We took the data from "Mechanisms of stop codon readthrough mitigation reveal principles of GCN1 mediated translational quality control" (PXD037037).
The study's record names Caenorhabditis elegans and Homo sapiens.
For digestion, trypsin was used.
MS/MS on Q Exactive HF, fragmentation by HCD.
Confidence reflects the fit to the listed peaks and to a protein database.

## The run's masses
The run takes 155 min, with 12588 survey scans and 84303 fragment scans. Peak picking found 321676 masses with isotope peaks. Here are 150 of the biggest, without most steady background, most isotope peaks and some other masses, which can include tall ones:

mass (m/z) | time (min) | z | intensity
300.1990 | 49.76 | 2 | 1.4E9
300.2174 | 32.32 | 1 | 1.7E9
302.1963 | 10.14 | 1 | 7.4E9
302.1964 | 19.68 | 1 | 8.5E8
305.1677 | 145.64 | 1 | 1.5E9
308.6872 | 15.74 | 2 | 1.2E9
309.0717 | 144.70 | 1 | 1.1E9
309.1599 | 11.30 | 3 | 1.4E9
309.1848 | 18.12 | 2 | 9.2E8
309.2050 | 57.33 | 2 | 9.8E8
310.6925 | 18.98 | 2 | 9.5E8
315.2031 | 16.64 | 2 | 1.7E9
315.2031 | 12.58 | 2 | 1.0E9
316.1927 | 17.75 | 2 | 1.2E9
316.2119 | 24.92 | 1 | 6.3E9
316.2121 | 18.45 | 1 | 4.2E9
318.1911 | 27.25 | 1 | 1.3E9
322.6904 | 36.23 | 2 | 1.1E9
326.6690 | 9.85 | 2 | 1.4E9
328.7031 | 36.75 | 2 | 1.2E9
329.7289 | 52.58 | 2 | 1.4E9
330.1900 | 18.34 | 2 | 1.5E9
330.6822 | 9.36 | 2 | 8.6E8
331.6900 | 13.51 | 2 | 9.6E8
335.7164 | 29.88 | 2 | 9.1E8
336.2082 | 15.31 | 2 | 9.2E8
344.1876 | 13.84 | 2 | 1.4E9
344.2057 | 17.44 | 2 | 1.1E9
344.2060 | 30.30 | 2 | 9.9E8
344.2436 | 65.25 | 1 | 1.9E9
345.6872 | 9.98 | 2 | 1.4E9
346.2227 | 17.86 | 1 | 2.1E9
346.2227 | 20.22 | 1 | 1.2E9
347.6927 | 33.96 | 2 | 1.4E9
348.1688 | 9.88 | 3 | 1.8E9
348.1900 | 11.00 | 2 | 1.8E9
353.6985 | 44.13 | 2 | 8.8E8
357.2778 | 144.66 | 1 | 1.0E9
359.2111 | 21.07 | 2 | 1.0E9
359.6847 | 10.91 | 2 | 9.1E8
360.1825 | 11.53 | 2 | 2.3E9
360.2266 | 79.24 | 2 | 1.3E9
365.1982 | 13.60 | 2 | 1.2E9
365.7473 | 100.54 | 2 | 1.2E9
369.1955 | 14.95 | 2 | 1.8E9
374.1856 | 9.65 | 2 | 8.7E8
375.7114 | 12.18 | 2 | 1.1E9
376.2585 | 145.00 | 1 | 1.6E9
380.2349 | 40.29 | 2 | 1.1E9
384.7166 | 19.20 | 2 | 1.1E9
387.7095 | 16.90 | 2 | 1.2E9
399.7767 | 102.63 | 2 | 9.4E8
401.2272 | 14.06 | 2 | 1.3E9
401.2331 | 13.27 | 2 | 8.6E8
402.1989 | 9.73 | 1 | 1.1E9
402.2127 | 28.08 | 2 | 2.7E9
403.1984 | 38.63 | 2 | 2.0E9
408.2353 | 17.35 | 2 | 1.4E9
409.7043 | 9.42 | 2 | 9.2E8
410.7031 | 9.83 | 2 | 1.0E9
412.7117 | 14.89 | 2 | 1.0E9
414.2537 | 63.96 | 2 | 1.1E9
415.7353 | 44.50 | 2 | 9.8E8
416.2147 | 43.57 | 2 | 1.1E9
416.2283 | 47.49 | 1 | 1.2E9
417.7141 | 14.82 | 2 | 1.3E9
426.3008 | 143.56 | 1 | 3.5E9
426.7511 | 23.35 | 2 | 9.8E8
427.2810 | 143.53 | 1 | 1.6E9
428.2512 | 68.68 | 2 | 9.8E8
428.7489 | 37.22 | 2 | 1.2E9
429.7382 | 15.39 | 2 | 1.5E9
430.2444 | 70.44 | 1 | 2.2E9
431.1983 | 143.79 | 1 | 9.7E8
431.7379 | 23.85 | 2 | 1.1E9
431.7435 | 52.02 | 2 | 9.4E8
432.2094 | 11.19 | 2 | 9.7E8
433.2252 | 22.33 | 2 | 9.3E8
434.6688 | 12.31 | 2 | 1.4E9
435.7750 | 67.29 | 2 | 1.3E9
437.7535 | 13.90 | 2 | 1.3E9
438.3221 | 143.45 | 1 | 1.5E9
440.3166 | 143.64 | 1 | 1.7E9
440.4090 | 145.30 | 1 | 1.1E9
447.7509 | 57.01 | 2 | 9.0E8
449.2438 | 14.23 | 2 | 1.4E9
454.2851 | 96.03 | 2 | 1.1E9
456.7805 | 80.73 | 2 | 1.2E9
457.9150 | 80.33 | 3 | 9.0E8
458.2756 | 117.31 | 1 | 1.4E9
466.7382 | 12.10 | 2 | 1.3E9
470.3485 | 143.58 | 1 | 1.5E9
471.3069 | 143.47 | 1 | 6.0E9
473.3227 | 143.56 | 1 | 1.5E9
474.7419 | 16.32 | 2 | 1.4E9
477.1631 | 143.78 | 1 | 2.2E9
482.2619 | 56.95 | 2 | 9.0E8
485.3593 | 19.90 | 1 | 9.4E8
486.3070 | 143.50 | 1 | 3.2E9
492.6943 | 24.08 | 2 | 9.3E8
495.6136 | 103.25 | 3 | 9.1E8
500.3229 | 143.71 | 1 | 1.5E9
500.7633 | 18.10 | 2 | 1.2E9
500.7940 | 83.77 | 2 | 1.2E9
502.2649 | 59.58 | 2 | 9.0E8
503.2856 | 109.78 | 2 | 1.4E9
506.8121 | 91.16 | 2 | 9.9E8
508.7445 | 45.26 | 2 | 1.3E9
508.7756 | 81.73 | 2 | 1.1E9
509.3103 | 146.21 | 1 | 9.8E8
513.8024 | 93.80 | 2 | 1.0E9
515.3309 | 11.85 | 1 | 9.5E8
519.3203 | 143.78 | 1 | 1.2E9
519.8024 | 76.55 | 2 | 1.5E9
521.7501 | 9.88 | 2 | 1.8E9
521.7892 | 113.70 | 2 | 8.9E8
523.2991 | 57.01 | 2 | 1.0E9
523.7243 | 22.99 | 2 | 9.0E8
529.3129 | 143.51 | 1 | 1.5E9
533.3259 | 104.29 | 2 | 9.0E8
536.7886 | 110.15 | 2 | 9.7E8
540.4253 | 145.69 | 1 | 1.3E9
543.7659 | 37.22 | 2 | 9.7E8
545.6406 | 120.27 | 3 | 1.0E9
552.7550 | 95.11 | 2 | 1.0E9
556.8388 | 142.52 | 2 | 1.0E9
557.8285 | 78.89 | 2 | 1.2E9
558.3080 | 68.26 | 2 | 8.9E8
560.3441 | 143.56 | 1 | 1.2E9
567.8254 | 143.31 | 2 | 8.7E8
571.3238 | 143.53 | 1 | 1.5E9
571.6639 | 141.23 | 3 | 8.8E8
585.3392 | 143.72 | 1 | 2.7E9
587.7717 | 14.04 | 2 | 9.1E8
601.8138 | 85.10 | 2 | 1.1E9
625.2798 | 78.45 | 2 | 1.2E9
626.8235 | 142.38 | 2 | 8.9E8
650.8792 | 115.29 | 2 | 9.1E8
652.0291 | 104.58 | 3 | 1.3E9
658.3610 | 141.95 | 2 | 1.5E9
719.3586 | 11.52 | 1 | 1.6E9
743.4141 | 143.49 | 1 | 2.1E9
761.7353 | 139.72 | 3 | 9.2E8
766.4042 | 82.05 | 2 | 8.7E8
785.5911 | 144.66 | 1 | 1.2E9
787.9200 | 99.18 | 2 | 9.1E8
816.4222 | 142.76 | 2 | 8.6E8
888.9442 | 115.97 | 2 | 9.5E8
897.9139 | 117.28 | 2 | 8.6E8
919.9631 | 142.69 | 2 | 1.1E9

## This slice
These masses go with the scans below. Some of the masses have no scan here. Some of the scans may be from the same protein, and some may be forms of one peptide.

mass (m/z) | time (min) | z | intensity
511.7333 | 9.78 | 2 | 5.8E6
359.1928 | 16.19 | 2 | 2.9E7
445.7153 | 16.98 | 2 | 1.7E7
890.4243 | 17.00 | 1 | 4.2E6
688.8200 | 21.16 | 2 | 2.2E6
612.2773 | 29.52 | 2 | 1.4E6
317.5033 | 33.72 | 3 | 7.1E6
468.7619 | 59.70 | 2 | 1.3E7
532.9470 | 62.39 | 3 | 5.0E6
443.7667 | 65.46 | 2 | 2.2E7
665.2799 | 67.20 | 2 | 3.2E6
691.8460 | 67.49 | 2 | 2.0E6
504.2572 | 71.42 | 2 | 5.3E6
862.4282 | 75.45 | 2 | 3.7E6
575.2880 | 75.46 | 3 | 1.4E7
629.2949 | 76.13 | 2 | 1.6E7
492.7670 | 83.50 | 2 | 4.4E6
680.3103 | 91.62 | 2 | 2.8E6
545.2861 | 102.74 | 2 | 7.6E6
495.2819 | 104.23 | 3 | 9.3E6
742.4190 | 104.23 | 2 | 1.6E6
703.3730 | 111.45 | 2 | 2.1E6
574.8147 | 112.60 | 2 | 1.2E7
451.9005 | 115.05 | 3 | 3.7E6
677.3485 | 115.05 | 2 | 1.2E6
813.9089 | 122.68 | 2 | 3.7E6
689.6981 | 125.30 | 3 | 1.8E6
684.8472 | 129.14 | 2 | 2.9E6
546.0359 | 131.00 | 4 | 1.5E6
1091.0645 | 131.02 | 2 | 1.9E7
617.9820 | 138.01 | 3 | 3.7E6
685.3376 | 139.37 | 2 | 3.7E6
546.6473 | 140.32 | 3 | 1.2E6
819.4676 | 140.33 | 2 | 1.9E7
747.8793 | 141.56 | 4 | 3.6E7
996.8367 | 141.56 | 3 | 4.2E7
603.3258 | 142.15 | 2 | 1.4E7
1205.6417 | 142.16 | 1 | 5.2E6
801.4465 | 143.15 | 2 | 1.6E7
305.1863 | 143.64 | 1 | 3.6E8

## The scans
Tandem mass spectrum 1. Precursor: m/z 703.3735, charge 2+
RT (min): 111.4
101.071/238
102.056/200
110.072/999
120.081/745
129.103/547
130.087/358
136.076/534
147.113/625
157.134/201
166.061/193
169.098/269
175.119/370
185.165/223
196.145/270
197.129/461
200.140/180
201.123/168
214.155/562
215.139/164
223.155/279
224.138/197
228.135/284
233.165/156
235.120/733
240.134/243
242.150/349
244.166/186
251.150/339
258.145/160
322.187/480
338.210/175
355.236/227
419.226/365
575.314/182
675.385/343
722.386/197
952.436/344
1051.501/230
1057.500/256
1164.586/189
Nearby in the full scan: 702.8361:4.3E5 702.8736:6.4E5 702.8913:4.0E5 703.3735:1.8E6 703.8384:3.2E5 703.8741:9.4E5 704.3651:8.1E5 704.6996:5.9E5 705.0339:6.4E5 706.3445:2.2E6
Suggested sequence: QLLVDDFGVSGQK
Conf.: 0.99
From: Adenylyltransferase and sulfurtransferase MOCS3 (moc-3, O44510)
Labelled peaks: 101.071 -> a1+ | 120.081 -> imm(F) | 129.103 -> y1-H2O+ | 130.087 -> y1-NH3+ | 147.113 -> y1+ | 214.155 -> a2+ | 224.138 -> b2-H2O+ | 242.150 -> b2+ | 258.145 -> y2-NH3+ | 338.210 -> b3-NH3+ | 355.236 -> b3+ | 419.226 -> y4+ | 575.314 -> y6+ | 722.386 -> y7+ | 952.436 -> y9+ | 1051.501 -> y10+ | 1164.586 -> y11+

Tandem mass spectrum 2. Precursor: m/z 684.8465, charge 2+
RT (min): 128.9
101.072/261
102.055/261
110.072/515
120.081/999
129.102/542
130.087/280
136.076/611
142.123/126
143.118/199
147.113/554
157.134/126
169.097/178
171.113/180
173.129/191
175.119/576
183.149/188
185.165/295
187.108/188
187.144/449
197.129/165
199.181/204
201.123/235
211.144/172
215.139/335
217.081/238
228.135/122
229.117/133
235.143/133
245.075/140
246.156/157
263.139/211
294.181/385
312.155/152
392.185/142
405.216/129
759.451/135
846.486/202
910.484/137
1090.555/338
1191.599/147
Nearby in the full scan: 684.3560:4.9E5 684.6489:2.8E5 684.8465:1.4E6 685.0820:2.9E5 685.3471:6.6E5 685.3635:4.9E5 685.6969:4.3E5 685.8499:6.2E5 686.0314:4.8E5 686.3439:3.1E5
Suggested sequence: ITDESFQLLM[+15.9949]R
Conf.: 0.90
From: Glucose-6-phosphate isomerase (gpi-1, Q7K707)
Labelled peaks: 101.072 -> imm(Q) | 102.055 -> imm(E) | 120.081 -> imm(F) | 175.119 -> y1+ | 187.144 -> a2+ | 197.129 -> b2-H2O+ | 215.139 -> b2+ | 312.155 -> b3-H2O+ | 759.451 -> y6-CH4SO+ | 846.486 -> y7-CH4SO+ | 910.484 -> y7+ | 1090.555 -> y9-CH4SO+ | 1191.599 -> y10-CH4SO+

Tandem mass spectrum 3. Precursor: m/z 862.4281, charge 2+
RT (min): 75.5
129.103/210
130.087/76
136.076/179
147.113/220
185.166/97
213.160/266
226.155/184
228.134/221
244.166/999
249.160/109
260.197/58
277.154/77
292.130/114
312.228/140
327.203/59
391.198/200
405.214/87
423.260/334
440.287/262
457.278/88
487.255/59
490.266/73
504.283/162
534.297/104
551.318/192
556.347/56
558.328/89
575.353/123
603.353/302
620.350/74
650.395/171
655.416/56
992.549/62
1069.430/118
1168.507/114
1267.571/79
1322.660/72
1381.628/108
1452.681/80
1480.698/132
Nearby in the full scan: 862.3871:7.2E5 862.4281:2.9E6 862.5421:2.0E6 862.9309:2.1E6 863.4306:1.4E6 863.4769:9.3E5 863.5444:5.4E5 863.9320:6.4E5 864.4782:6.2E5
Suggested sequence: GTNEC[+57.0215]GIEHAVVGGVPK
Conf.: 0.90
From: Cathepsin B-like cysteine proteinase 4 (cpr-4, P43508)
Labelled peaks: 129.103 -> y1-H2O+ | 130.087 -> y1-NH3+ | 147.113 -> y1+ | 226.155 -> y2-H2O+ | 244.166 -> y2+ | 327.203 -> int(AVVG) | 457.278 -> y5+ | 556.347 -> y6+ | 655.416 -> y7+ | 992.549 -> y10+ | 1069.430 -> b10+ | 1168.507 -> b11+ | 1267.571 -> b12+ | 1381.628 -> b14+ | 1480.698 -> b15+

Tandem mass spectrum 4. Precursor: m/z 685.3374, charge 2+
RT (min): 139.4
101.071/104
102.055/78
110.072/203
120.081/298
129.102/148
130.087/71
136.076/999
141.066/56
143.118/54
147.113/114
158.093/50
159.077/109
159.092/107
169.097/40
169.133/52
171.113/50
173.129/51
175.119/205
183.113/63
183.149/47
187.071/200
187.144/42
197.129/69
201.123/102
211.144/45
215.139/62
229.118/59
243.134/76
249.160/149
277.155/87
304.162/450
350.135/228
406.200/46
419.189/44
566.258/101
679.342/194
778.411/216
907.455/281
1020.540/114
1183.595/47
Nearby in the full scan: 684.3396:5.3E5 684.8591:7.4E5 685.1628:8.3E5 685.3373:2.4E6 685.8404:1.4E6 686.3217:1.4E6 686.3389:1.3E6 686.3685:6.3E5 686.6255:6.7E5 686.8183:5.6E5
Suggested sequence: GEYLEVIFDER
Conf.: 0.99
From: SH3 domain-containing protein (eps-8, A0A4V0IJW4)
Labelled peaks: 102.055 -> imm(E) | 120.081 -> imm(F) | 136.076 -> imm(Y) | 158.093 -> y1-NH3+ | 159.077 -> a2+ | 175.119 -> y1+ | 187.071 -> b2+ | 201.123 -> int(EV-CO) | 215.139 -> int(LE-CO) | 229.118 -> int(EV) | 243.134 -> int(LE) | 249.160 -> int(YL-CO) | 277.155 -> int(YL) | 304.162 -> y2+ | 350.135 -> b3+ | 406.200 -> int(EYL) | 419.189 -> y3+ | 566.258 -> y4+ | 679.342 -> y5+ | 778.411 -> y6+ | 907.455 -> y7+ | 1020.540 -> y8+ | 1183.595 -> y9+

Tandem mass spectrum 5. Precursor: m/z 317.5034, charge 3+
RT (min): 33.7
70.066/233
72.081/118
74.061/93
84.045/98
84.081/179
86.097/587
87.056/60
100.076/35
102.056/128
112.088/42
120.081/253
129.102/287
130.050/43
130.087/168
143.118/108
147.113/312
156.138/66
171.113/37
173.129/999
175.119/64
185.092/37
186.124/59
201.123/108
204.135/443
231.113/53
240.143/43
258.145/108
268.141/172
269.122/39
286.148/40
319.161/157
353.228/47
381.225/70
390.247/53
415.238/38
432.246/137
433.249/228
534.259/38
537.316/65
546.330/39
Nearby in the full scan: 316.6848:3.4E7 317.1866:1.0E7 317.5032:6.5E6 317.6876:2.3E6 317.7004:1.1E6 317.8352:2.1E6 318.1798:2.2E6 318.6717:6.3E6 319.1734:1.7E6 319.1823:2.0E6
Suggested sequence: ERLEFEK
Conf.: 0.65
From: SH3 domain-containing protein (eps-8, A0A4V0IJW4), if the peptide is right
Labelled peaks: 74.061 -> y1++ | 84.045 -> imm(E-H2O) | 84.081 -> imm(K-NH3) | 86.097 -> imm(L/I) | 102.056 -> a1+ | 112.088 -> imm(R-NH3) | 120.081 -> imm(F) | 129.102 -> y1-H2O+ | 130.087 -> y1-NH3+ | 147.113 -> y1+ | 258.145 -> y2-H2O+ | 268.141 -> b2-H2O+ | 269.122 -> b2-NH3+ | 286.148 -> b2+ | 381.225 -> b3-H2O+ | 534.259 -> y4-H2O+

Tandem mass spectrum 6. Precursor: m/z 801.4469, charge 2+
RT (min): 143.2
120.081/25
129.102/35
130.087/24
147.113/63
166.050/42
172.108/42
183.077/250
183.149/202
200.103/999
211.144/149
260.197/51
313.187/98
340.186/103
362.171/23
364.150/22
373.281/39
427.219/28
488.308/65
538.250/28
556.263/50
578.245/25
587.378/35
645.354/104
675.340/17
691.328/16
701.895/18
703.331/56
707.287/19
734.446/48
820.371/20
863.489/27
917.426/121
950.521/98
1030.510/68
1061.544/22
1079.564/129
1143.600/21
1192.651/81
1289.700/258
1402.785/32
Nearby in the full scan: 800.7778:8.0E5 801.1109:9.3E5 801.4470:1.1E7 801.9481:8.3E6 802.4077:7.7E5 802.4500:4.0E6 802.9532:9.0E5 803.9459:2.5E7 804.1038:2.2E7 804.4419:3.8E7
Suggested sequence: AQLPLESEFVDILK
Conf.: 0.99
From: SH3 domain-containing protein (eps-8, A0A4V0IJW4)
Labelled peaks: 120.081 -> imm(F) | 129.102 -> y1-H2O+ | 130.087 -> y1-NH3+ | 147.113 -> y1+ | 172.108 -> a2+ | 183.077 -> b2-NH3+ | 183.149 -> int(LP-CO) | 200.103 -> b2+ | 211.144 -> int(LP) | 260.197 -> y2+ | 313.187 -> b3+ | 340.186 -> int(PLE) | 362.171 -> int(FVD) | 364.150 -> int(SEF) | 373.281 -> y3+ | 427.219 -> int(PLES) | 488.308 -> y4+ | 556.263 -> int(PLESE) | 587.378 -> y5+ | 645.354 -> y11++ | 701.895 -> y12++ | 703.331 -> int(PLESEF) | 734.446 -> y6+ | 863.489 -> y7+ | 950.521 -> y8+ | 1061.544 -> y9-H2O+ | 1079.564 -> y9+ | 1192.651 -> y10+ | 1289.700 -> y11+ | 1402.785 -> y12+

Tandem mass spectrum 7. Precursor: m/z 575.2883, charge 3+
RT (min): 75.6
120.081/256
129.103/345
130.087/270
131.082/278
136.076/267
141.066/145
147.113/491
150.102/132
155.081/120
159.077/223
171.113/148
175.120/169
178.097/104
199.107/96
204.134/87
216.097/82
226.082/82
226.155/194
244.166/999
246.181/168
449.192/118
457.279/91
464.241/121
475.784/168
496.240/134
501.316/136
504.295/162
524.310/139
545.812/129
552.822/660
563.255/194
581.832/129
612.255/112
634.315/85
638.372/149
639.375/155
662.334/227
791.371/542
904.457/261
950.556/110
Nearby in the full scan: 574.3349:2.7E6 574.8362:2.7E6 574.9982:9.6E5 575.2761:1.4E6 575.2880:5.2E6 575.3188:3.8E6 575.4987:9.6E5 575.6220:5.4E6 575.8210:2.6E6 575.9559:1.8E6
Same neutral mass as scan 3, in a different charge state and at about the same time. The peaks in common include scan 3's y1+, y2+ and y5+.
Suggested sequence: GTNEC[+57.0215]GIEHAVVGGVPK
Conf.: 0.90
From: Cathepsin B-like cysteine proteinase 4 (cpr-4, P43508)
Labelled peaks: 129.103 -> y1-H2O+ | 130.087 -> y1-NH3+ | 131.082 -> a2+ | 141.066 -> b2-H2O+ | 147.113 -> y1+ | 159.077 -> b2+ | 226.155 -> y2-H2O+ | 244.166 -> y2+ | 457.279 -> y5+ | 581.832 -> y12++

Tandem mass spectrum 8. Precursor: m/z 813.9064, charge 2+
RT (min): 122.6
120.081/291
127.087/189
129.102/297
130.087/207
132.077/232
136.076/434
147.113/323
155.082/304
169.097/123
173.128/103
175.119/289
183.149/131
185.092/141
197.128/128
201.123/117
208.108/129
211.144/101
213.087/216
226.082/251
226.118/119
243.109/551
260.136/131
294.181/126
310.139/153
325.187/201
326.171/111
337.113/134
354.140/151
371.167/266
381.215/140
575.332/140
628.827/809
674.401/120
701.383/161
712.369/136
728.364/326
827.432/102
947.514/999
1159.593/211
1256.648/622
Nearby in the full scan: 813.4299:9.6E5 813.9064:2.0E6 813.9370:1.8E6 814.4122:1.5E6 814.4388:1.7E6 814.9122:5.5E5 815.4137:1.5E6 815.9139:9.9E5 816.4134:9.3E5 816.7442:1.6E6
Suggested sequence: NQQPPDPNGILFMR
Conf.: 0.90
From: SH3 domain-containing protein (eps-8, A0A4V0IJW4)
Labelled peaks: 120.081 -> imm(F) | 175.119 -> y1+ | 185.092 -> int(PD-CO) | 213.087 -> int(PD) | 226.082 -> b2-NH3+ | 226.118 -> int(QP) | 243.109 -> b2+ | 310.139 -> int(PPD) | 354.140 -> b3-NH3+ | 371.167 -> b3+ | 628.827 -> y11++ | 947.514 -> y8+ | 1159.593 -> y10+ | 1256.648 -> y11+

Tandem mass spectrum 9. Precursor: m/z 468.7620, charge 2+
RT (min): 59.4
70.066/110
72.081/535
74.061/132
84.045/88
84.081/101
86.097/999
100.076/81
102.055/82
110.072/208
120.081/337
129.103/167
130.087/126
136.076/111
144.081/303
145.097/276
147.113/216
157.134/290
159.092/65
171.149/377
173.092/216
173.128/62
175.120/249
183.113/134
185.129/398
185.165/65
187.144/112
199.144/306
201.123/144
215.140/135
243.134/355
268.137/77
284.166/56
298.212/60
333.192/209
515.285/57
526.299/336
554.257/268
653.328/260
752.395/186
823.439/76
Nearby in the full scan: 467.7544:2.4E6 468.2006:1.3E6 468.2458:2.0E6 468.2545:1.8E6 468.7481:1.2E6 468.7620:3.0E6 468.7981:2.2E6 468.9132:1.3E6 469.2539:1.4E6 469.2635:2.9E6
Suggested sequence: LAVVTYDR
Conf.: 0.99
From: SH3 domain-containing protein (eps-8, A0A4V0IJW4)
Labelled peaks: 72.081 -> imm(V) | 74.061 -> imm(T) | 86.097 -> imm(L/I) | 136.076 -> imm(Y) | 157.134 -> a2+ | 171.149 -> int(VV-CO) | 173.128 -> int(VT-CO) | 175.120 -> y1+ | 183.113 -> int(VT-H2O) | 185.129 -> b2+ | 199.144 -> int(VV) | 201.123 -> int(VT) | 554.257 -> y4+ | 653.328 -> y5+ | 752.395 -> y6+ | 823.439 -> y7+

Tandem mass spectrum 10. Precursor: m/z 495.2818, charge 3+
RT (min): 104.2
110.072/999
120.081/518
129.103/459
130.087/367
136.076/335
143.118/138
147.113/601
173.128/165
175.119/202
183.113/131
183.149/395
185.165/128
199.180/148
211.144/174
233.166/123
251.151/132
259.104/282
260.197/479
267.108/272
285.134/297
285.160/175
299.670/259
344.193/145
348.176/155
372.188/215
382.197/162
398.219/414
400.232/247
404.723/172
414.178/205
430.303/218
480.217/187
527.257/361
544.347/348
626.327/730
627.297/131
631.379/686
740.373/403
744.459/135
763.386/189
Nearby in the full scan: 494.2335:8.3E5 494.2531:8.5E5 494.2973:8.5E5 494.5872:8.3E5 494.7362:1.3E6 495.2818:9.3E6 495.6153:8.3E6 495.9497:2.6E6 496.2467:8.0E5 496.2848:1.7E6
Suggested sequence: IFHEVNLSNGLIK
Conf.: 0.99
From: WD_REPEATS_REGION domain-containing protein (CELE_K05C4.5, Q9XUU8)
Labelled peaks: 110.072 -> imm(H) | 120.081 -> imm(F) | 129.103 -> y1-H2O+ | 130.087 -> y1-NH3+ | 147.113 -> y1+ | 233.166 -> a2+ | 259.104 -> int(SNG) | 260.197 -> y2+ | 267.108 -> int(HE) | 285.134 -> int(FH) | 372.188 -> int(LSNG) | 398.219 -> b3+ | 414.178 -> int(FHE) | 430.303 -> y4+ | 480.217 -> int(HEVN) | 527.257 -> b4+ | 544.347 -> y5+ | 626.327 -> b5+ | 631.379 -> y6+ | 740.373 -> b6+ | 744.459 -> y7+

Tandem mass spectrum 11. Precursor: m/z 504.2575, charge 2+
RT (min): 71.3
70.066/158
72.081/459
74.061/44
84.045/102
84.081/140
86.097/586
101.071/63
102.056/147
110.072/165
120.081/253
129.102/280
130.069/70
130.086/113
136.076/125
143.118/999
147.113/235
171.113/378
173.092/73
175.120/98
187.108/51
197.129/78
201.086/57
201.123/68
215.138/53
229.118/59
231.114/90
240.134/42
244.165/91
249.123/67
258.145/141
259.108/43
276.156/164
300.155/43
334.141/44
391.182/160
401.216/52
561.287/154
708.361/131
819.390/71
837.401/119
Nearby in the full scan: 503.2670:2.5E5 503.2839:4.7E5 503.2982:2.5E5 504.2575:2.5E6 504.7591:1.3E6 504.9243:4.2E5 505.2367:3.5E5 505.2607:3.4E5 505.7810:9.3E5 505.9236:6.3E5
Suggested sequence: AVEFGIDEK
Conf.: 0.99
From: Glucose-6-phosphate isomerase (gpi-1, Q7K707)
Labelled peaks: 72.081 -> imm(V) | 84.045 -> imm(E-H2O) | 84.081 -> imm(K-NH3) | 86.097 -> imm(L/I) | 102.056 -> imm(E) | 120.081 -> imm(F) | 129.102 -> y1-H2O+ | 130.086 -> y1-NH3+ | 143.118 -> a2+ | 147.113 -> y1+ | 171.113 -> b2+ | 201.123 -> int(VE-CO) | 229.118 -> int(VE) | 258.145 -> y2-H2O+ | 276.156 -> y2+ | 300.155 -> b3+ | 334.141 -> int(EFG) | 391.182 -> y3+ | 561.287 -> y5+ | 708.361 -> y6+ | 819.390 -> y7-H2O+ | 837.401 -> y7+

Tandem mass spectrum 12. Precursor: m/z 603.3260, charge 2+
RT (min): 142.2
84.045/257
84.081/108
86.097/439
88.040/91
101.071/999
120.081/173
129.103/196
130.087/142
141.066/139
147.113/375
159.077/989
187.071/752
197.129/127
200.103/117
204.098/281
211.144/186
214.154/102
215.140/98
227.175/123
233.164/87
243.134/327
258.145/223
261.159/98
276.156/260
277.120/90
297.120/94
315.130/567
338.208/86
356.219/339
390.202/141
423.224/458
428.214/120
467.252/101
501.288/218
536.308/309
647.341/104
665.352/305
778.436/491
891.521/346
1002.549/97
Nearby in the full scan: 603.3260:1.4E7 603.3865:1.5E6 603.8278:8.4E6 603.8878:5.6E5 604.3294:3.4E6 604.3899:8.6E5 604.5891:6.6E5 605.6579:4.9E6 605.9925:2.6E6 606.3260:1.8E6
Suggested sequence: DAQLLELFEK
Conf.: 0.99
From: Glucose-6-phosphate isomerase (gpi-1, Q7K707)
Labelled peaks: 84.045 -> imm(E-H2O) | 84.081 -> imm(K-NH3) | 86.097 -> imm(L/I) | 88.040 -> a1+ | 101.071 -> imm(Q) | 120.081 -> imm(F) | 129.103 -> y1-H2O+ | 130.087 -> y1-NH3+ | 147.113 -> y1+ | 159.077 -> a2+ | 187.071 -> b2+ | 200.103 -> int(AQ) | 215.140 -> int(LE-CO) | 227.175 -> int(LL) | 233.164 -> int(LF-CO) | 243.134 -> int(LE) | 258.145 -> y2-H2O+ | 261.159 -> int(LF) | 276.156 -> y2+ | 277.120 -> int(FE) | 297.120 -> b3-H2O+ | 315.130 -> b3+ | 338.208 -> int(LLE-H2O) | 356.219 -> int(LLE) | 390.202 -> int(ELF) | 423.224 -> y3+ | 428.214 -> b4+ | 501.288 -> y8-H2O++ | 536.308 -> y4+ | 647.341 -> y5-H2O+ | 665.352 -> y5+ | 778.436 -> y6+ | 891.521 -> y7+ | 1002.549 -> y8-NH3+

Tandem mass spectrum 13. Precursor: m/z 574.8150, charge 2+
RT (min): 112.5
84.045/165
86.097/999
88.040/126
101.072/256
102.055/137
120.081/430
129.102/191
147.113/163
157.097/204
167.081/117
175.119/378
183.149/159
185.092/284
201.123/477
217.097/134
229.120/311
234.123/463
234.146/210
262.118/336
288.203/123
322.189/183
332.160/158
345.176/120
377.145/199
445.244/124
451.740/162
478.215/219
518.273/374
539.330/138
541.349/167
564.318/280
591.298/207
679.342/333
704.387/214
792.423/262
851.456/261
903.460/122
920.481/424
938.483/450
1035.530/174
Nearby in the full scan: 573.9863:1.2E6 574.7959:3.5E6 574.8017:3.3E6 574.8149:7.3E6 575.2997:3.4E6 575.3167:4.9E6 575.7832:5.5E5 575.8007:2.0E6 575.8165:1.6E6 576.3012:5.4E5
Suggested sequence: IPSFLIDESK
Conf.: 0.99
From: Beta-galactosidase (bgal-1, Q27526)
Labelled peaks: 84.045 -> imm(E-H2O) | 86.097 -> imm(L/I) | 88.040 -> imm(D) | 102.055 -> imm(E) | 120.081 -> imm(F) | 129.102 -> y1-H2O+ | 147.113 -> y1+ | 157.097 -> int(PS-CO) | 167.081 -> int(PS-H2O) | 183.149 -> a2+ | 185.092 -> int(PS) | 201.123 -> int(ID-CO) | 229.120 -> int(ID) | 234.146 -> y2+ | 332.160 -> int(PSF) | 345.176 -> y3-H2O+ | 445.244 -> b4+ | 478.215 -> y4+ | 518.273 -> y9++ | 591.298 -> y5+ | 704.387 -> y6+ | 851.456 -> y7+ | 920.481 -> y8-H2O+ | 938.483 -> y8+ | 1035.530 -> y9+

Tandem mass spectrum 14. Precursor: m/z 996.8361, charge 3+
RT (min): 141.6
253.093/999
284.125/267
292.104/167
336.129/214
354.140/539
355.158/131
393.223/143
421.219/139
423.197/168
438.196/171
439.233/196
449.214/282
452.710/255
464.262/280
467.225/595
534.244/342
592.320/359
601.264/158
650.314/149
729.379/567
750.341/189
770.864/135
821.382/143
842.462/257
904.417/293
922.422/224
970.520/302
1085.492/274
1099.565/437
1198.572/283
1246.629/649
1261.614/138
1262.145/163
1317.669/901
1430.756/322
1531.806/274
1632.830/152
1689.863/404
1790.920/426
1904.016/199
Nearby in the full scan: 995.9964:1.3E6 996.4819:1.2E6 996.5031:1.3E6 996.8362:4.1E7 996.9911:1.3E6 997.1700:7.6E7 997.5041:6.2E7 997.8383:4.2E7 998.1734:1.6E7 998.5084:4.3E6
Suggested sequence: HDTLPADATYLTGTTIAFEQLHQAAFR
Conf.: 0.99
From: Peptidase_M16 domain-containing protein (ucr-2.1, G5EDD1)
Labelled peaks: 253.093 -> b2+ | 284.125 -> int(PAD) | 336.129 -> b3-H2O+ | 354.140 -> b3+ | 393.223 -> y3+ | 439.233 -> a4+ | 449.214 -> b4-H2O+ | 452.710 -> b9-H2O++ | 464.262 -> y4+ | 467.225 -> b4+ | 534.244 -> b10-H2O++ | 592.320 -> y5+ | 650.314 -> b12++ | 729.379 -> y6+ | 750.341 -> b7+ | 770.864 -> b15-H2O++ | 821.382 -> b8+ | 842.462 -> y7+ | 904.417 -> b9-H2O+ | 922.422 -> b9+ | 970.520 -> y8+ | 1085.492 -> b10+ | 1099.565 -> y9+ | 1198.572 -> b11+ | 1246.629 -> y10+ | 1317.669 -> y11+ | 1430.756 -> y12+ | 1531.806 -> y13+ | 1689.863 -> y15+ | 1790.920 -> y16+ | 1904.016 -> y17+

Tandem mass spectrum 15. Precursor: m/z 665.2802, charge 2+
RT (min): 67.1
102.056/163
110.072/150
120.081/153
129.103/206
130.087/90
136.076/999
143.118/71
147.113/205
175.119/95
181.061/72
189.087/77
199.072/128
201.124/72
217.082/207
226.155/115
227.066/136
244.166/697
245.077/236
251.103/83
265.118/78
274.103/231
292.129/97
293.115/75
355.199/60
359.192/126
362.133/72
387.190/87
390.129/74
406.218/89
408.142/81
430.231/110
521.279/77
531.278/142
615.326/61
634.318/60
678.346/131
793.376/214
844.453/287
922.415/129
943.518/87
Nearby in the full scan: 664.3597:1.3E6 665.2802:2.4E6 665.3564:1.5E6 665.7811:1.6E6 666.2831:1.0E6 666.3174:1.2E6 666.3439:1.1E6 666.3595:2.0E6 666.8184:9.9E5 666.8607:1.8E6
Suggested sequence: EDYEDFTGEPK
Conf.: 0.99
From: Uncharacterized protein (CELE_F40A3.6, O16266)
Labelled peaks: 102.056 -> a1+ | 120.081 -> imm(F) | 129.103 -> y1-H2O+ | 130.087 -> y1-NH3+ | 136.076 -> imm(Y) | 147.113 -> y1+ | 217.082 -> a2+ | 226.155 -> y2-H2O+ | 227.066 -> b2-H2O+ | 244.166 -> y2+ | 245.077 -> b2+ | 265.118 -> int(YE-CO) | 293.115 -> int(YE) | 355.199 -> y3-H2O+ | 390.129 -> b3-H2O+ | 408.142 -> b3+ | 430.231 -> y4+ | 531.278 -> y5+ | 678.346 -> y6+ | 793.376 -> y7+ | 922.415 -> y8+
Likely co-fragmented peptide: SEGIVPLQSGTNK/2 at m/z 665.36, with 274.103 -> b3+ | 387.190 -> b4+ | 634.318 -> y6+ | 844.453 -> y8+ | 943.518 -> y9+

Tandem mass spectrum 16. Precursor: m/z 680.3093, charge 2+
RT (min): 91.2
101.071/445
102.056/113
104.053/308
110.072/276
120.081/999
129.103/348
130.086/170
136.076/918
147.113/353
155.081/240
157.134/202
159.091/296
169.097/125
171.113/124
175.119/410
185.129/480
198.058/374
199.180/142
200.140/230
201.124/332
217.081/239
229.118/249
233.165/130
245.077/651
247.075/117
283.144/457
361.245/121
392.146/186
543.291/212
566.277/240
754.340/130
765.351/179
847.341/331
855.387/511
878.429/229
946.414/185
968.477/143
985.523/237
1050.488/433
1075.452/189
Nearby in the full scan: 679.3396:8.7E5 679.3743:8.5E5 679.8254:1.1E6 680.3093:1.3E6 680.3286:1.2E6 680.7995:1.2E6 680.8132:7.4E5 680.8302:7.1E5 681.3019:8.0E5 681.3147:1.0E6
Suggested sequence: DEFITEYTGER
Conf.: 0.99
From: Histone-lysine N-methyltransferase mes-2 (mes-2, O17514)
Labelled peaks: 102.056 -> imm(E) | 120.081 -> imm(F) | 136.076 -> imm(Y) | 175.119 -> y1+ | 217.081 -> a2+ | 245.077 -> b2+ | 392.146 -> b3+ | 754.340 -> y6+ | 855.387 -> y7+ | 968.477 -> y8+

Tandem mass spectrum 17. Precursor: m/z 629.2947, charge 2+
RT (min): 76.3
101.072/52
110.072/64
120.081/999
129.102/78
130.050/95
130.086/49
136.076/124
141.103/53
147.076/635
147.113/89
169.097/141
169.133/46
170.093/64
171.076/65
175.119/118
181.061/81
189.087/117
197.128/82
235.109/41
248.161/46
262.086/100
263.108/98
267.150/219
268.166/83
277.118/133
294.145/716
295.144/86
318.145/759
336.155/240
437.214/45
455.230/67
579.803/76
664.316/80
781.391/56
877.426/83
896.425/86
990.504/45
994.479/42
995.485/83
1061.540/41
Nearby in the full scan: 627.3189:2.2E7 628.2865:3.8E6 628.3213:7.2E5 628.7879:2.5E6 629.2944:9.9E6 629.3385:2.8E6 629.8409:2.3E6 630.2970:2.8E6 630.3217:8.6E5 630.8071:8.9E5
Suggested sequence: no reliable match

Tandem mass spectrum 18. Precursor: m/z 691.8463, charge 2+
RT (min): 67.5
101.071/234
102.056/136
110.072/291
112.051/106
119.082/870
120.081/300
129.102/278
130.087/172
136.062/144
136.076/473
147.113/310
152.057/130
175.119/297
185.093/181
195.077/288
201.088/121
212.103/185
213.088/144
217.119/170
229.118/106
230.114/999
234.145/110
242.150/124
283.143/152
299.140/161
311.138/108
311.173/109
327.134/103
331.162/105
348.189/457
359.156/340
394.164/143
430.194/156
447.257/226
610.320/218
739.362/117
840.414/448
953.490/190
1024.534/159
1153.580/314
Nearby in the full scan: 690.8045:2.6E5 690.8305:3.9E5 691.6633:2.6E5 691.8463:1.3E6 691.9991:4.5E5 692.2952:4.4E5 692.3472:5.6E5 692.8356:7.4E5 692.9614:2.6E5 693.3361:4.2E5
Suggested sequence: TQEAITEYVNSK
Conf.: 0.99
From: Cathepsin B-like cysteine proteinase 4 (cpr-4, P43508)
Labelled peaks: 101.071 -> imm(Q) | 102.056 -> imm(E) | 129.102 -> y1-H2O+ | 130.087 -> y1-NH3+ | 136.076 -> imm(Y) | 147.113 -> y1+ | 201.088 -> int(EA) | 212.103 -> b2-H2O+ | 213.088 -> b2-NH3+ | 217.119 -> y2-NH3+ | 230.114 -> b2+ | 234.145 -> y2+ | 331.162 -> a3+ | 348.189 -> y3+ | 359.156 -> b3+ | 394.164 -> int(TEY) | 430.194 -> b4+ | 447.257 -> y4+ | 610.320 -> y5+ | 739.362 -> y6+ | 840.414 -> y7+ | 953.490 -> y8+ | 1024.534 -> y9+ | 1153.580 -> y10+

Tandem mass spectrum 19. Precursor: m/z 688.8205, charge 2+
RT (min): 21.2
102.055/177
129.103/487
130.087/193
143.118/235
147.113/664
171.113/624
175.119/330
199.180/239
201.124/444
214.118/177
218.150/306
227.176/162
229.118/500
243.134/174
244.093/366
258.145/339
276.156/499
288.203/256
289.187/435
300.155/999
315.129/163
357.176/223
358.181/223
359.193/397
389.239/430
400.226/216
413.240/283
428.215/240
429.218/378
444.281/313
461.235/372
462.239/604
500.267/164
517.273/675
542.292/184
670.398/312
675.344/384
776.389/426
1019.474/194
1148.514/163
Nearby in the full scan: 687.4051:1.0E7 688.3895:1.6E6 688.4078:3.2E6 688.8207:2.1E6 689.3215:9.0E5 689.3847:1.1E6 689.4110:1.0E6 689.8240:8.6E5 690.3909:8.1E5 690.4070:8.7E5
Suggested sequence: VEENETGTPGTSR
Conf.: 0.99
From: Probable ubiquitin carboxyl-terminal hydrolase K02C4.3 (K02C4.3, Q09931)
Labelled peaks: 102.055 -> imm(E) | 175.119 -> y1+ | 201.124 -> a2+ | 229.118 -> b2+ | 357.176 -> int(TGTP) | 517.273 -> y5+ | 675.344 -> y7+ | 776.389 -> y8+ | 1019.474 -> y10+ | 1148.514 -> y11+

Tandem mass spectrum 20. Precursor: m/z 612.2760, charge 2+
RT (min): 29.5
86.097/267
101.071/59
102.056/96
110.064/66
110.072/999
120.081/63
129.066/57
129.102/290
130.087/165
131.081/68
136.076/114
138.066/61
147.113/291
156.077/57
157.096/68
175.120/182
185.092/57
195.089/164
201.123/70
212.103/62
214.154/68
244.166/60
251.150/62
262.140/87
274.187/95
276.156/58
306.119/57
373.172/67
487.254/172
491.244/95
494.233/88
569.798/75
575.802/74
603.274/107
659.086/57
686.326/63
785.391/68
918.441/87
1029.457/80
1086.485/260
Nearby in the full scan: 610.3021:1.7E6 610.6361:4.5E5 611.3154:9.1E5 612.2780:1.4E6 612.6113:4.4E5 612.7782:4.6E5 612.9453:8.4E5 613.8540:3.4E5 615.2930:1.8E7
Suggested sequence: HGEDVYAYNR
Conf.: 0.99
From: Non-structural maintenance of chromosomes element 4 (CELE_F26A1.1, Q19805)
Labelled peaks: 102.056 -> imm(E) | 110.072 -> imm(H) | 136.076 -> imm(Y) | 175.120 -> y1+ | 195.089 -> b2+ | 306.119 -> b3-H2O+ | 603.274 -> p-H2O++ | 686.326 -> y5+ | 785.391 -> y6+ | 1029.457 -> y8+ | 1086.485 -> y9+

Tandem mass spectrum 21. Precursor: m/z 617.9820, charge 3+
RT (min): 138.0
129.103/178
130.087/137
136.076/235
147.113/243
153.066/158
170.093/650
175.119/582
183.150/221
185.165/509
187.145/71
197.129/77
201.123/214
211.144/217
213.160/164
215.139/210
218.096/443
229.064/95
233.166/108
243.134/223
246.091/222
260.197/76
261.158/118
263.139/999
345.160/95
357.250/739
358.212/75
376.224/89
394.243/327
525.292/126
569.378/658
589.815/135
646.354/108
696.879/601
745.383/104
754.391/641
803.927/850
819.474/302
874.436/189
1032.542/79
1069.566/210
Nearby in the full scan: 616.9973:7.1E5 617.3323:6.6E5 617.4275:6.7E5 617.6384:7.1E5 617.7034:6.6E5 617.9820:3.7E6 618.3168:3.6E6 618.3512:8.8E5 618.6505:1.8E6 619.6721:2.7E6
Suggested sequence: NMVDTLEFDRLTLER
Conf.: 0.99
From: SH3 domain-containing protein (eps-8, A0A4V0IJW4)
Labelled peaks: 175.119 -> y1+ | 218.096 -> a2+ | 229.064 -> b2-NH3+ | 246.091 -> b2+ | 345.160 -> b3+ | 394.243 -> y6++ | 525.292 -> y8++ | 589.815 -> y9++ | 646.354 -> y10++ | 696.879 -> y11++ | 745.383 -> y12-H2O++ | 754.391 -> y12++ | 803.927 -> y13++ | 1032.542 -> y8-NH3+

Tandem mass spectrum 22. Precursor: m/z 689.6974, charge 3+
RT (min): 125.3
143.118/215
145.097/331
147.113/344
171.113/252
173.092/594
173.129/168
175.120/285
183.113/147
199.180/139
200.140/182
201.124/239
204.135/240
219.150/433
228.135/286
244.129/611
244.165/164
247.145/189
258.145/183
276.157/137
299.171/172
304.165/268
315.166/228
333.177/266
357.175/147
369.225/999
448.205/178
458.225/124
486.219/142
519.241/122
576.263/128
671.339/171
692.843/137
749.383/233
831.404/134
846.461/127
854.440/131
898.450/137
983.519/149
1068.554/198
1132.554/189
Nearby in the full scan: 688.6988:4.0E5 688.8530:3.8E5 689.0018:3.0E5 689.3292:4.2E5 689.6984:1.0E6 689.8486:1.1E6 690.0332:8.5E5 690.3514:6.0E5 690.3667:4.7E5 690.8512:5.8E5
Suggested sequence: TAAVQVLSDAQHASEVALEK
Conf.: 0.90
From: Peptidase_M16 domain-containing protein (ucr-2.1, G5EDD1)
Labelled peaks: 145.097 -> a2+ | 147.113 -> y1+ | 173.092 -> b2+ | 244.129 -> b3+ | 258.145 -> y2-H2O+ | 276.157 -> y2+ | 299.171 -> int(AVQ) | 692.843 -> y13++ | 749.383 -> y14++ | 831.404 -> b17-NH3++ | 846.461 -> y8+ | 854.440 -> y16-NH3++ | 983.519 -> y9+

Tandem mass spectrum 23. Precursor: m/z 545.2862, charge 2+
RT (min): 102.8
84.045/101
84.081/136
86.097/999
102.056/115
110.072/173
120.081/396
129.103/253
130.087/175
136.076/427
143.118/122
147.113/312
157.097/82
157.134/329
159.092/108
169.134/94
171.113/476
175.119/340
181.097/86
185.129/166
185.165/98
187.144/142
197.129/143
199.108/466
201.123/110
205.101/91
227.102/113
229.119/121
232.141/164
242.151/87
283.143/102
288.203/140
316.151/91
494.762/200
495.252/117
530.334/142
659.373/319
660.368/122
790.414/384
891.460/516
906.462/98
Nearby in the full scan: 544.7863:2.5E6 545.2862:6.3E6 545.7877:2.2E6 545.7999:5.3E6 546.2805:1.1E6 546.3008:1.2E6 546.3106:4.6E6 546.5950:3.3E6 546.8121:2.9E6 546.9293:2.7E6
Suggested sequence: TPTMEELLR
Conf.: 0.99
From: SH3 domain-containing protein (eps-8, A0A4V0IJW4)
Labelled peaks: 84.045 -> imm(E-H2O) | 86.097 -> imm(L/I) | 102.056 -> imm(E) | 171.113 -> a2+ | 175.119 -> y1+ | 181.097 -> b2-H2O+ | 199.108 -> b2+ | 288.203 -> y2+ | 494.762 -> y8++ | 530.334 -> y4+ | 659.373 -> y5+ | 790.414 -> y6+ | 891.460 -> y7+

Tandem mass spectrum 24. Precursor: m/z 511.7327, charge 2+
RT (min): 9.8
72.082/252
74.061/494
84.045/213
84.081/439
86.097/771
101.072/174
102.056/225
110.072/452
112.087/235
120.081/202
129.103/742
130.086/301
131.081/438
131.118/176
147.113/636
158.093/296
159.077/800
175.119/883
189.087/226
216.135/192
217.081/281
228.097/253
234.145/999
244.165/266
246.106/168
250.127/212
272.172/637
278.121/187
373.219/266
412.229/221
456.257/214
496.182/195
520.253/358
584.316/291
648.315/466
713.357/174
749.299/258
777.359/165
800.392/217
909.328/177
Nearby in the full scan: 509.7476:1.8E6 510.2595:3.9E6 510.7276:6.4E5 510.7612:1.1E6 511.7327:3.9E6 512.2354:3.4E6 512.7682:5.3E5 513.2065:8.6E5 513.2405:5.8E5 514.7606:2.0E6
Suggested sequence: TGSEQM[+15.9949]TPR
Conf.: 0.99
From: SH3 domain-containing protein (eps-8, A0A4V0IJW4)
Labelled peaks: 74.061 -> a1+ | 84.045 -> imm(E-H2O) | 101.072 -> imm(Q) | 102.056 -> imm(E) | 112.087 -> imm(R-NH3) | 131.081 -> a2+ | 158.093 -> y1-NH3+ | 159.077 -> b2+ | 175.119 -> y1+ | 228.097 -> b3-H2O+ | 246.106 -> b3+ | 272.172 -> y2+ | 373.219 -> y3+ | 456.257 -> y4-CH4SO+ | 520.253 -> y4+ | 584.316 -> y5-CH4SO+ | 648.315 -> y5+ | 713.357 -> y6-CH4SO+ | 777.359 -> y6+ | 800.392 -> y7-CH4SO+

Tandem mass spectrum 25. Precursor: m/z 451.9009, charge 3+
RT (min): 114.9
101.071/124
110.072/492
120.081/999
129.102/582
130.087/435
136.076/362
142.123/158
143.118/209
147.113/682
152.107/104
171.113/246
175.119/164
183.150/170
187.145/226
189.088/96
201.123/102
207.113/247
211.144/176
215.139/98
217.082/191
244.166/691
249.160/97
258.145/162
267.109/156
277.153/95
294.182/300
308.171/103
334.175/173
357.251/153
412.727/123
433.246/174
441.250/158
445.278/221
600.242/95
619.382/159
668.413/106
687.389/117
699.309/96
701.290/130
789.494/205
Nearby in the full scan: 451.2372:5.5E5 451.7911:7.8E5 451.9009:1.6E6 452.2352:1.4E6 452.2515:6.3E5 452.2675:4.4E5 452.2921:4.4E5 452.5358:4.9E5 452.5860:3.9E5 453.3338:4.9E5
Suggested sequence: LTDAEHFVFFK
Conf.: 0.99
From: Probable ubiquitin carboxyl-terminal hydrolase K02C4.3 (K02C4.3, Q09931)
Labelled peaks: 110.072 -> imm(H) | 120.081 -> imm(F) | 129.102 -> y1-H2O+ | 130.087 -> y1-NH3+ | 147.113 -> y1+ | 187.145 -> a2+ | 215.139 -> b2+ | 277.153 -> y2-NH3+ | 294.182 -> y2+ | 412.727 -> y6++ | 441.250 -> y3+ | 687.389 -> y5+

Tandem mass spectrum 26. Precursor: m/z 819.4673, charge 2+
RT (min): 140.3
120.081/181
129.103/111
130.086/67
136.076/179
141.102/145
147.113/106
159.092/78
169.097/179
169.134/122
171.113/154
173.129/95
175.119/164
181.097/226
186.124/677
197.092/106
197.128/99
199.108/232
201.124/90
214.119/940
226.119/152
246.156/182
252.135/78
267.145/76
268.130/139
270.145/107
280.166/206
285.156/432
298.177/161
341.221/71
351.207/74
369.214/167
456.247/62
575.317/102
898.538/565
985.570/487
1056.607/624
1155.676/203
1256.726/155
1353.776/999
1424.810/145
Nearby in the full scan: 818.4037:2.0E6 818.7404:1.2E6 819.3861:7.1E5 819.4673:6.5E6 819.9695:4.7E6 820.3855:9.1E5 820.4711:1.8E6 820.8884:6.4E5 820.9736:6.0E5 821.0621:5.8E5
Suggested sequence: NVAPTVASPLLSLEAR
Conf.: 0.99
From: SH3 domain-containing protein (eps-8, A0A4V0IJW4)
Labelled peaks: 141.102 -> int(AP-CO) | 169.097 -> int(AP) | 171.113 -> int(VA) | 173.129 -> int(TV-CO) | 175.119 -> y1+ | 181.097 -> int(PT-H2O) | 186.124 -> a2+ | 197.092 -> b2-NH3+ | 199.108 -> int(PT) | 201.124 -> int(TV) | 214.119 -> b2+ | 246.156 -> y2+ | 252.135 -> int(APT-H2O) | 267.145 -> b3-H2O+ | 268.130 -> b3-NH3+ | 270.145 -> int(APT) | 280.166 -> int(PTV-H2O) | 285.156 -> b3+ | 298.177 -> int(PTV) | 369.214 -> int(VAPT) | 456.247 -> int(PTVAS) | 575.317 -> y5+ | 898.538 -> y8+ | 985.570 -> y9+ | 1056.607 -> y10+ | 1155.676 -> y11+ | 1256.726 -> y12+ | 1353.776 -> y13+ | 1424.810 -> y14+

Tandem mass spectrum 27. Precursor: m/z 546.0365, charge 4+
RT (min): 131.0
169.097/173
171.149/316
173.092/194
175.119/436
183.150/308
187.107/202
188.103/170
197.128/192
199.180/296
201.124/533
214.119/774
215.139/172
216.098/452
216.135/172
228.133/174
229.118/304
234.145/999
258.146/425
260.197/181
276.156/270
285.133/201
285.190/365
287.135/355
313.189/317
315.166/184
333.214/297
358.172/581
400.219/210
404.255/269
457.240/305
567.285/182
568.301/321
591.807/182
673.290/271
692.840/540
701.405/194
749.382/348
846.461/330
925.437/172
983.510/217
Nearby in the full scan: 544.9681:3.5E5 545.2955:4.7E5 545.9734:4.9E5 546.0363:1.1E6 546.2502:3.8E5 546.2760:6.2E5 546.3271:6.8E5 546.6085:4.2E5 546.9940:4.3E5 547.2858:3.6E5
Against scan 22, the neutral mass is about 114.05 Da heavier. The peaks in common include that scan's y2+, y8+, y9+, y13++ and y14++. Shifted by that mass: that scan's b2+ to 287.135 (b3+ here), b3+ to 358.172 (b4+ here).
Suggested sequence: NTAAVQVLSDAQHASEVALEK
Conf.: 0.99
From: Peptidase_M16 domain-containing protein (ucr-2.1, G5EDD1)
Labelled peaks: 188.103 -> a2+ | 216.098 -> b2+ | 258.146 -> y2-H2O+ | 276.156 -> y2+ | 287.135 -> b3+ | 358.172 -> b4+ | 457.240 -> b5+ | 567.285 -> b6-H2O+ | 591.807 -> y11++ | 692.840 -> y13++ | 749.382 -> y14++ | 846.461 -> y8+ | 983.510 -> y9+

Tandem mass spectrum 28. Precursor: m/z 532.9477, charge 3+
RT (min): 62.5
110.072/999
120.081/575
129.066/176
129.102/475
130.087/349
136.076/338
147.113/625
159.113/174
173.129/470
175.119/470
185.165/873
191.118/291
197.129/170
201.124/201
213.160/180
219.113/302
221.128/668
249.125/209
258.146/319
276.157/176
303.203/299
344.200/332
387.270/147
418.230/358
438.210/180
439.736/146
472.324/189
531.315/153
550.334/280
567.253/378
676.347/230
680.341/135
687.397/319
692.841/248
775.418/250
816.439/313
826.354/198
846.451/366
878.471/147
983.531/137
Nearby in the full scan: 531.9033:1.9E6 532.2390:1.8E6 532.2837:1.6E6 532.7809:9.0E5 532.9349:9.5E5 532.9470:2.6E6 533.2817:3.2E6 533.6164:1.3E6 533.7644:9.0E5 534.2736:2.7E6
Relative to scan 22, this peptide measures about 470.25 Da lighter. Recurring here: that scan's y1+, y2+, y8+, y9+ and y13++.
Suggested sequence: VLSDAQHASEVALEK
Conf.: 0.90
From: Peptidase_M16 domain-containing protein (ucr-2.1, G5EDD1)
Labelled peaks: 110.072 -> imm(H) | 129.102 -> y1-H2O+ | 130.087 -> y1-NH3+ | 147.113 -> y1+ | 185.165 -> a2+ | 213.160 -> b2+ | 258.146 -> y2-H2O+ | 276.157 -> y2+ | 692.841 -> y13++ | 775.418 -> y7+ | 846.451 -> y8+ | 983.531 -> y9+

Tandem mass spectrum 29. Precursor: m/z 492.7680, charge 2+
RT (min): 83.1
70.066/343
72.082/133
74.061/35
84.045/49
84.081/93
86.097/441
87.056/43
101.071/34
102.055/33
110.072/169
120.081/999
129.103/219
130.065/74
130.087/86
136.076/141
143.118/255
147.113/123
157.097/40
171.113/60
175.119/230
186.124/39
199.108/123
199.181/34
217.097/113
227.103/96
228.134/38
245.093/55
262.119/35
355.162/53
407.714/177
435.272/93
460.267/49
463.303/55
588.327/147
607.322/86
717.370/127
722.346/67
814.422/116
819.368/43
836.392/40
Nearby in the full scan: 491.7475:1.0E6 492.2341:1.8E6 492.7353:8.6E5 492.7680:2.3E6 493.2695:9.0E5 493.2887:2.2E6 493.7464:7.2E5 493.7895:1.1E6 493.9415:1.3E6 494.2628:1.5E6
Suggested sequence: GLPEQWVR
Conf.: 0.98
From: Thymidylate kinase (dtmk-1, Q22018)
Labelled peaks: 70.066 -> imm(P) | 72.082 -> imm(V) | 84.045 -> imm(E-H2O) | 86.097 -> imm(L/I) | 101.071 -> imm(Q) | 102.055 -> imm(E) | 143.118 -> a2+ | 171.113 -> b2+ | 175.119 -> y1+ | 199.108 -> int(PE-CO) | 227.103 -> int(PE) | 355.162 -> int(PEQ) | 407.714 -> y6++ | 460.267 -> y3+ | 588.327 -> y4+ | 717.370 -> y5+ | 814.422 -> y6+

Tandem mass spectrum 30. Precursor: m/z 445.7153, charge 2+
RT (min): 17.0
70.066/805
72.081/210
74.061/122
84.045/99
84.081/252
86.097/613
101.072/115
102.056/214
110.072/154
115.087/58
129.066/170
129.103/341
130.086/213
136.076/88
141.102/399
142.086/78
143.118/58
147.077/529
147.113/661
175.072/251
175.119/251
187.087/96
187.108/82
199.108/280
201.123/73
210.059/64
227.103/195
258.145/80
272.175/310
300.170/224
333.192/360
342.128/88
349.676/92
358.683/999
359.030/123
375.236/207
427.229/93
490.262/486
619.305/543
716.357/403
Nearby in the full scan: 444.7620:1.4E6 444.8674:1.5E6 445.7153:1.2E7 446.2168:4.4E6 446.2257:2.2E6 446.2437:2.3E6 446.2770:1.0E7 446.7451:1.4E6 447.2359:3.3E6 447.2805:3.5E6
Suggested sequence: SSPEDVTR
Conf.: 0.99
From: SH3 domain-containing protein (eps-8, A0A4V0IJW4)
Labelled peaks: 70.066 -> imm(P) | 72.081 -> imm(V) | 74.061 -> imm(T) | 84.045 -> imm(E-H2O) | 102.056 -> imm(E) | 147.077 -> a2+ | 175.072 -> b2+ | 175.119 -> y1+ | 199.108 -> int(PE-CO) | 201.123 -> int(VT) | 227.103 -> int(PE) | 342.128 -> int(PED) | 349.676 -> y6-H2O++ | 358.683 -> y6++ | 375.236 -> y3+ | 490.262 -> y4+ | 619.305 -> y5+ | 716.357 -> y6+

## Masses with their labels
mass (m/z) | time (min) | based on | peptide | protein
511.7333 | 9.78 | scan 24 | TGSEQM[+15.9949]TPR | eps-8
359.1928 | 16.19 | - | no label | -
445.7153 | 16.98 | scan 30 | SSPEDVTR | eps-8
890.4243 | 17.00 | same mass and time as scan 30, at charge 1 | SSPEDVTR | eps-8
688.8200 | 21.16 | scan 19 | VEENETGTPGTSR | K02C4.3
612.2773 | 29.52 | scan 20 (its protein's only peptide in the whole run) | HGEDVYAYNR | Non-structural maintenance of chromosomes element 4 (Q19805) (rests on one peptide)
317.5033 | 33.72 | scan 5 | ERLEFEK (uncertain) | eps-8, if the peptide is right
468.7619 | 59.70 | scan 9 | LAVVTYDR | eps-8
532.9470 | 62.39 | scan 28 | VLSDAQHASEVALEK | ucr-2.1
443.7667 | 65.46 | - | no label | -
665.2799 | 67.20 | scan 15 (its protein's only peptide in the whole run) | EDYEDFTGEPK | Uncharacterized protein (O16266) (rests on one peptide)
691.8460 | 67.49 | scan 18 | TQEAITEYVNSK | cpr-4
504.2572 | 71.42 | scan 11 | AVEFGIDEK | gpi-1
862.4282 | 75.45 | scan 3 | GTNEC[+57.0215]GIEHAVVGGVPK | cpr-4
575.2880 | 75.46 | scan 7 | GTNEC[+57.0215]GIEHAVVGGVPK | cpr-4
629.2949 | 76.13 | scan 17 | no label | -
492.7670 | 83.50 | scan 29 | GLPEQWVR | dtmk-1
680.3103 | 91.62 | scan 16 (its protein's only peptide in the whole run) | DEFITEYTGER | mes-2 (rests on one peptide)
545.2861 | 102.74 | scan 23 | TPTMEELLR | eps-8
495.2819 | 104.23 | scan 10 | IFHEVNLSNGLIK | WD_REPEATS_REGION domain-containing protein (Q9XUU8)
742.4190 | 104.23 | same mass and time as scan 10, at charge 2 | IFHEVNLSNGLIK | WD_REPEATS_REGION domain-containing protein (Q9XUU8)
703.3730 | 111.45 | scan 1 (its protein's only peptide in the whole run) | QLLVDDFGVSGQK | moc-3 (rests on one peptide)
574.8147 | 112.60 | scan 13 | IPSFLIDESK | bgal-1
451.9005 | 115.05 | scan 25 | LTDAEHFVFFK | K02C4.3
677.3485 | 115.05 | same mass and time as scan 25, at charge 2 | LTDAEHFVFFK | K02C4.3
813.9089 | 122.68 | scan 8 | NQQPPDPNGILFMR | eps-8
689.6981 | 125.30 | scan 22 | TAAVQVLSDAQHASEVALEK | ucr-2.1
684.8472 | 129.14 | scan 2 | ITDESFQLLM[+15.9949]R | gpi-1
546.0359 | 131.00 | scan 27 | NTAAVQVLSDAQHASEVALEK | ucr-2.1
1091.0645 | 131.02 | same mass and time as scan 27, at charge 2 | NTAAVQVLSDAQHASEVALEK | ucr-2.1
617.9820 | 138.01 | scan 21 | NMVDTLEFDRLTLER | eps-8
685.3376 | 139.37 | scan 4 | GEYLEVIFDER | eps-8
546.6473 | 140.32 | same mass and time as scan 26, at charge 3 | NVAPTVASPLLSLEAR | eps-8
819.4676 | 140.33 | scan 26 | NVAPTVASPLLSLEAR | eps-8
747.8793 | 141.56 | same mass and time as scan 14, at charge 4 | HDTLPADATYLTGTTIAFEQLHQAAFR | ucr-2.1
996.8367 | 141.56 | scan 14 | HDTLPADATYLTGTTIAFEQLHQAAFR | ucr-2.1
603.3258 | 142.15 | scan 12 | DAQLLELFEK | gpi-1
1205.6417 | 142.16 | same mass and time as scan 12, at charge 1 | DAQLLELFEK | gpi-1
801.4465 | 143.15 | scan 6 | AQLPLESEFVDILK | eps-8
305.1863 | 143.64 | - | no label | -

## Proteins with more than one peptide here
- Scans 2, 11 and 12: 3 peptides of Glucose-6-phosphate isomerase (gpi-1, Q7K707). These scans cover residues 57-66, 94-104 and 286-294 of its 586 residues.
- Scans 3, 7 and 18: 2 peptides of Cathepsin B-like cysteine proteinase 4 (cpr-4, P43508). These scans cover residues 24-35 and 318-334 of its 335 residues.
- Scans 4, 6, 8, 9, 21, 23, 24, 26 and 30: 9 peptides of SH3 domain-containing protein (eps-8, A0A4V0IJW4). These scans cover residues 69-77, 320-347, 393-408, 489-503, 609-616, 629-639, 737-745 and 817-824 of its 918 residues. Scan 5 may belong here too.
- Scans 14, 22, 27 and 28: 4 peptides of Peptidase_M16 domain-containing protein (ucr-2.1, G5EDD1). These scans cover residues 156-182 and 349-369 of its 424 residues.
- Scans 19 and 25: 2 peptides of Probable ubiquitin carboxyl-terminal hydrolase K02C4.3 (K02C4.3, Q09931). These scans cover residues 2-14 and 24-34 of its 1276 residues.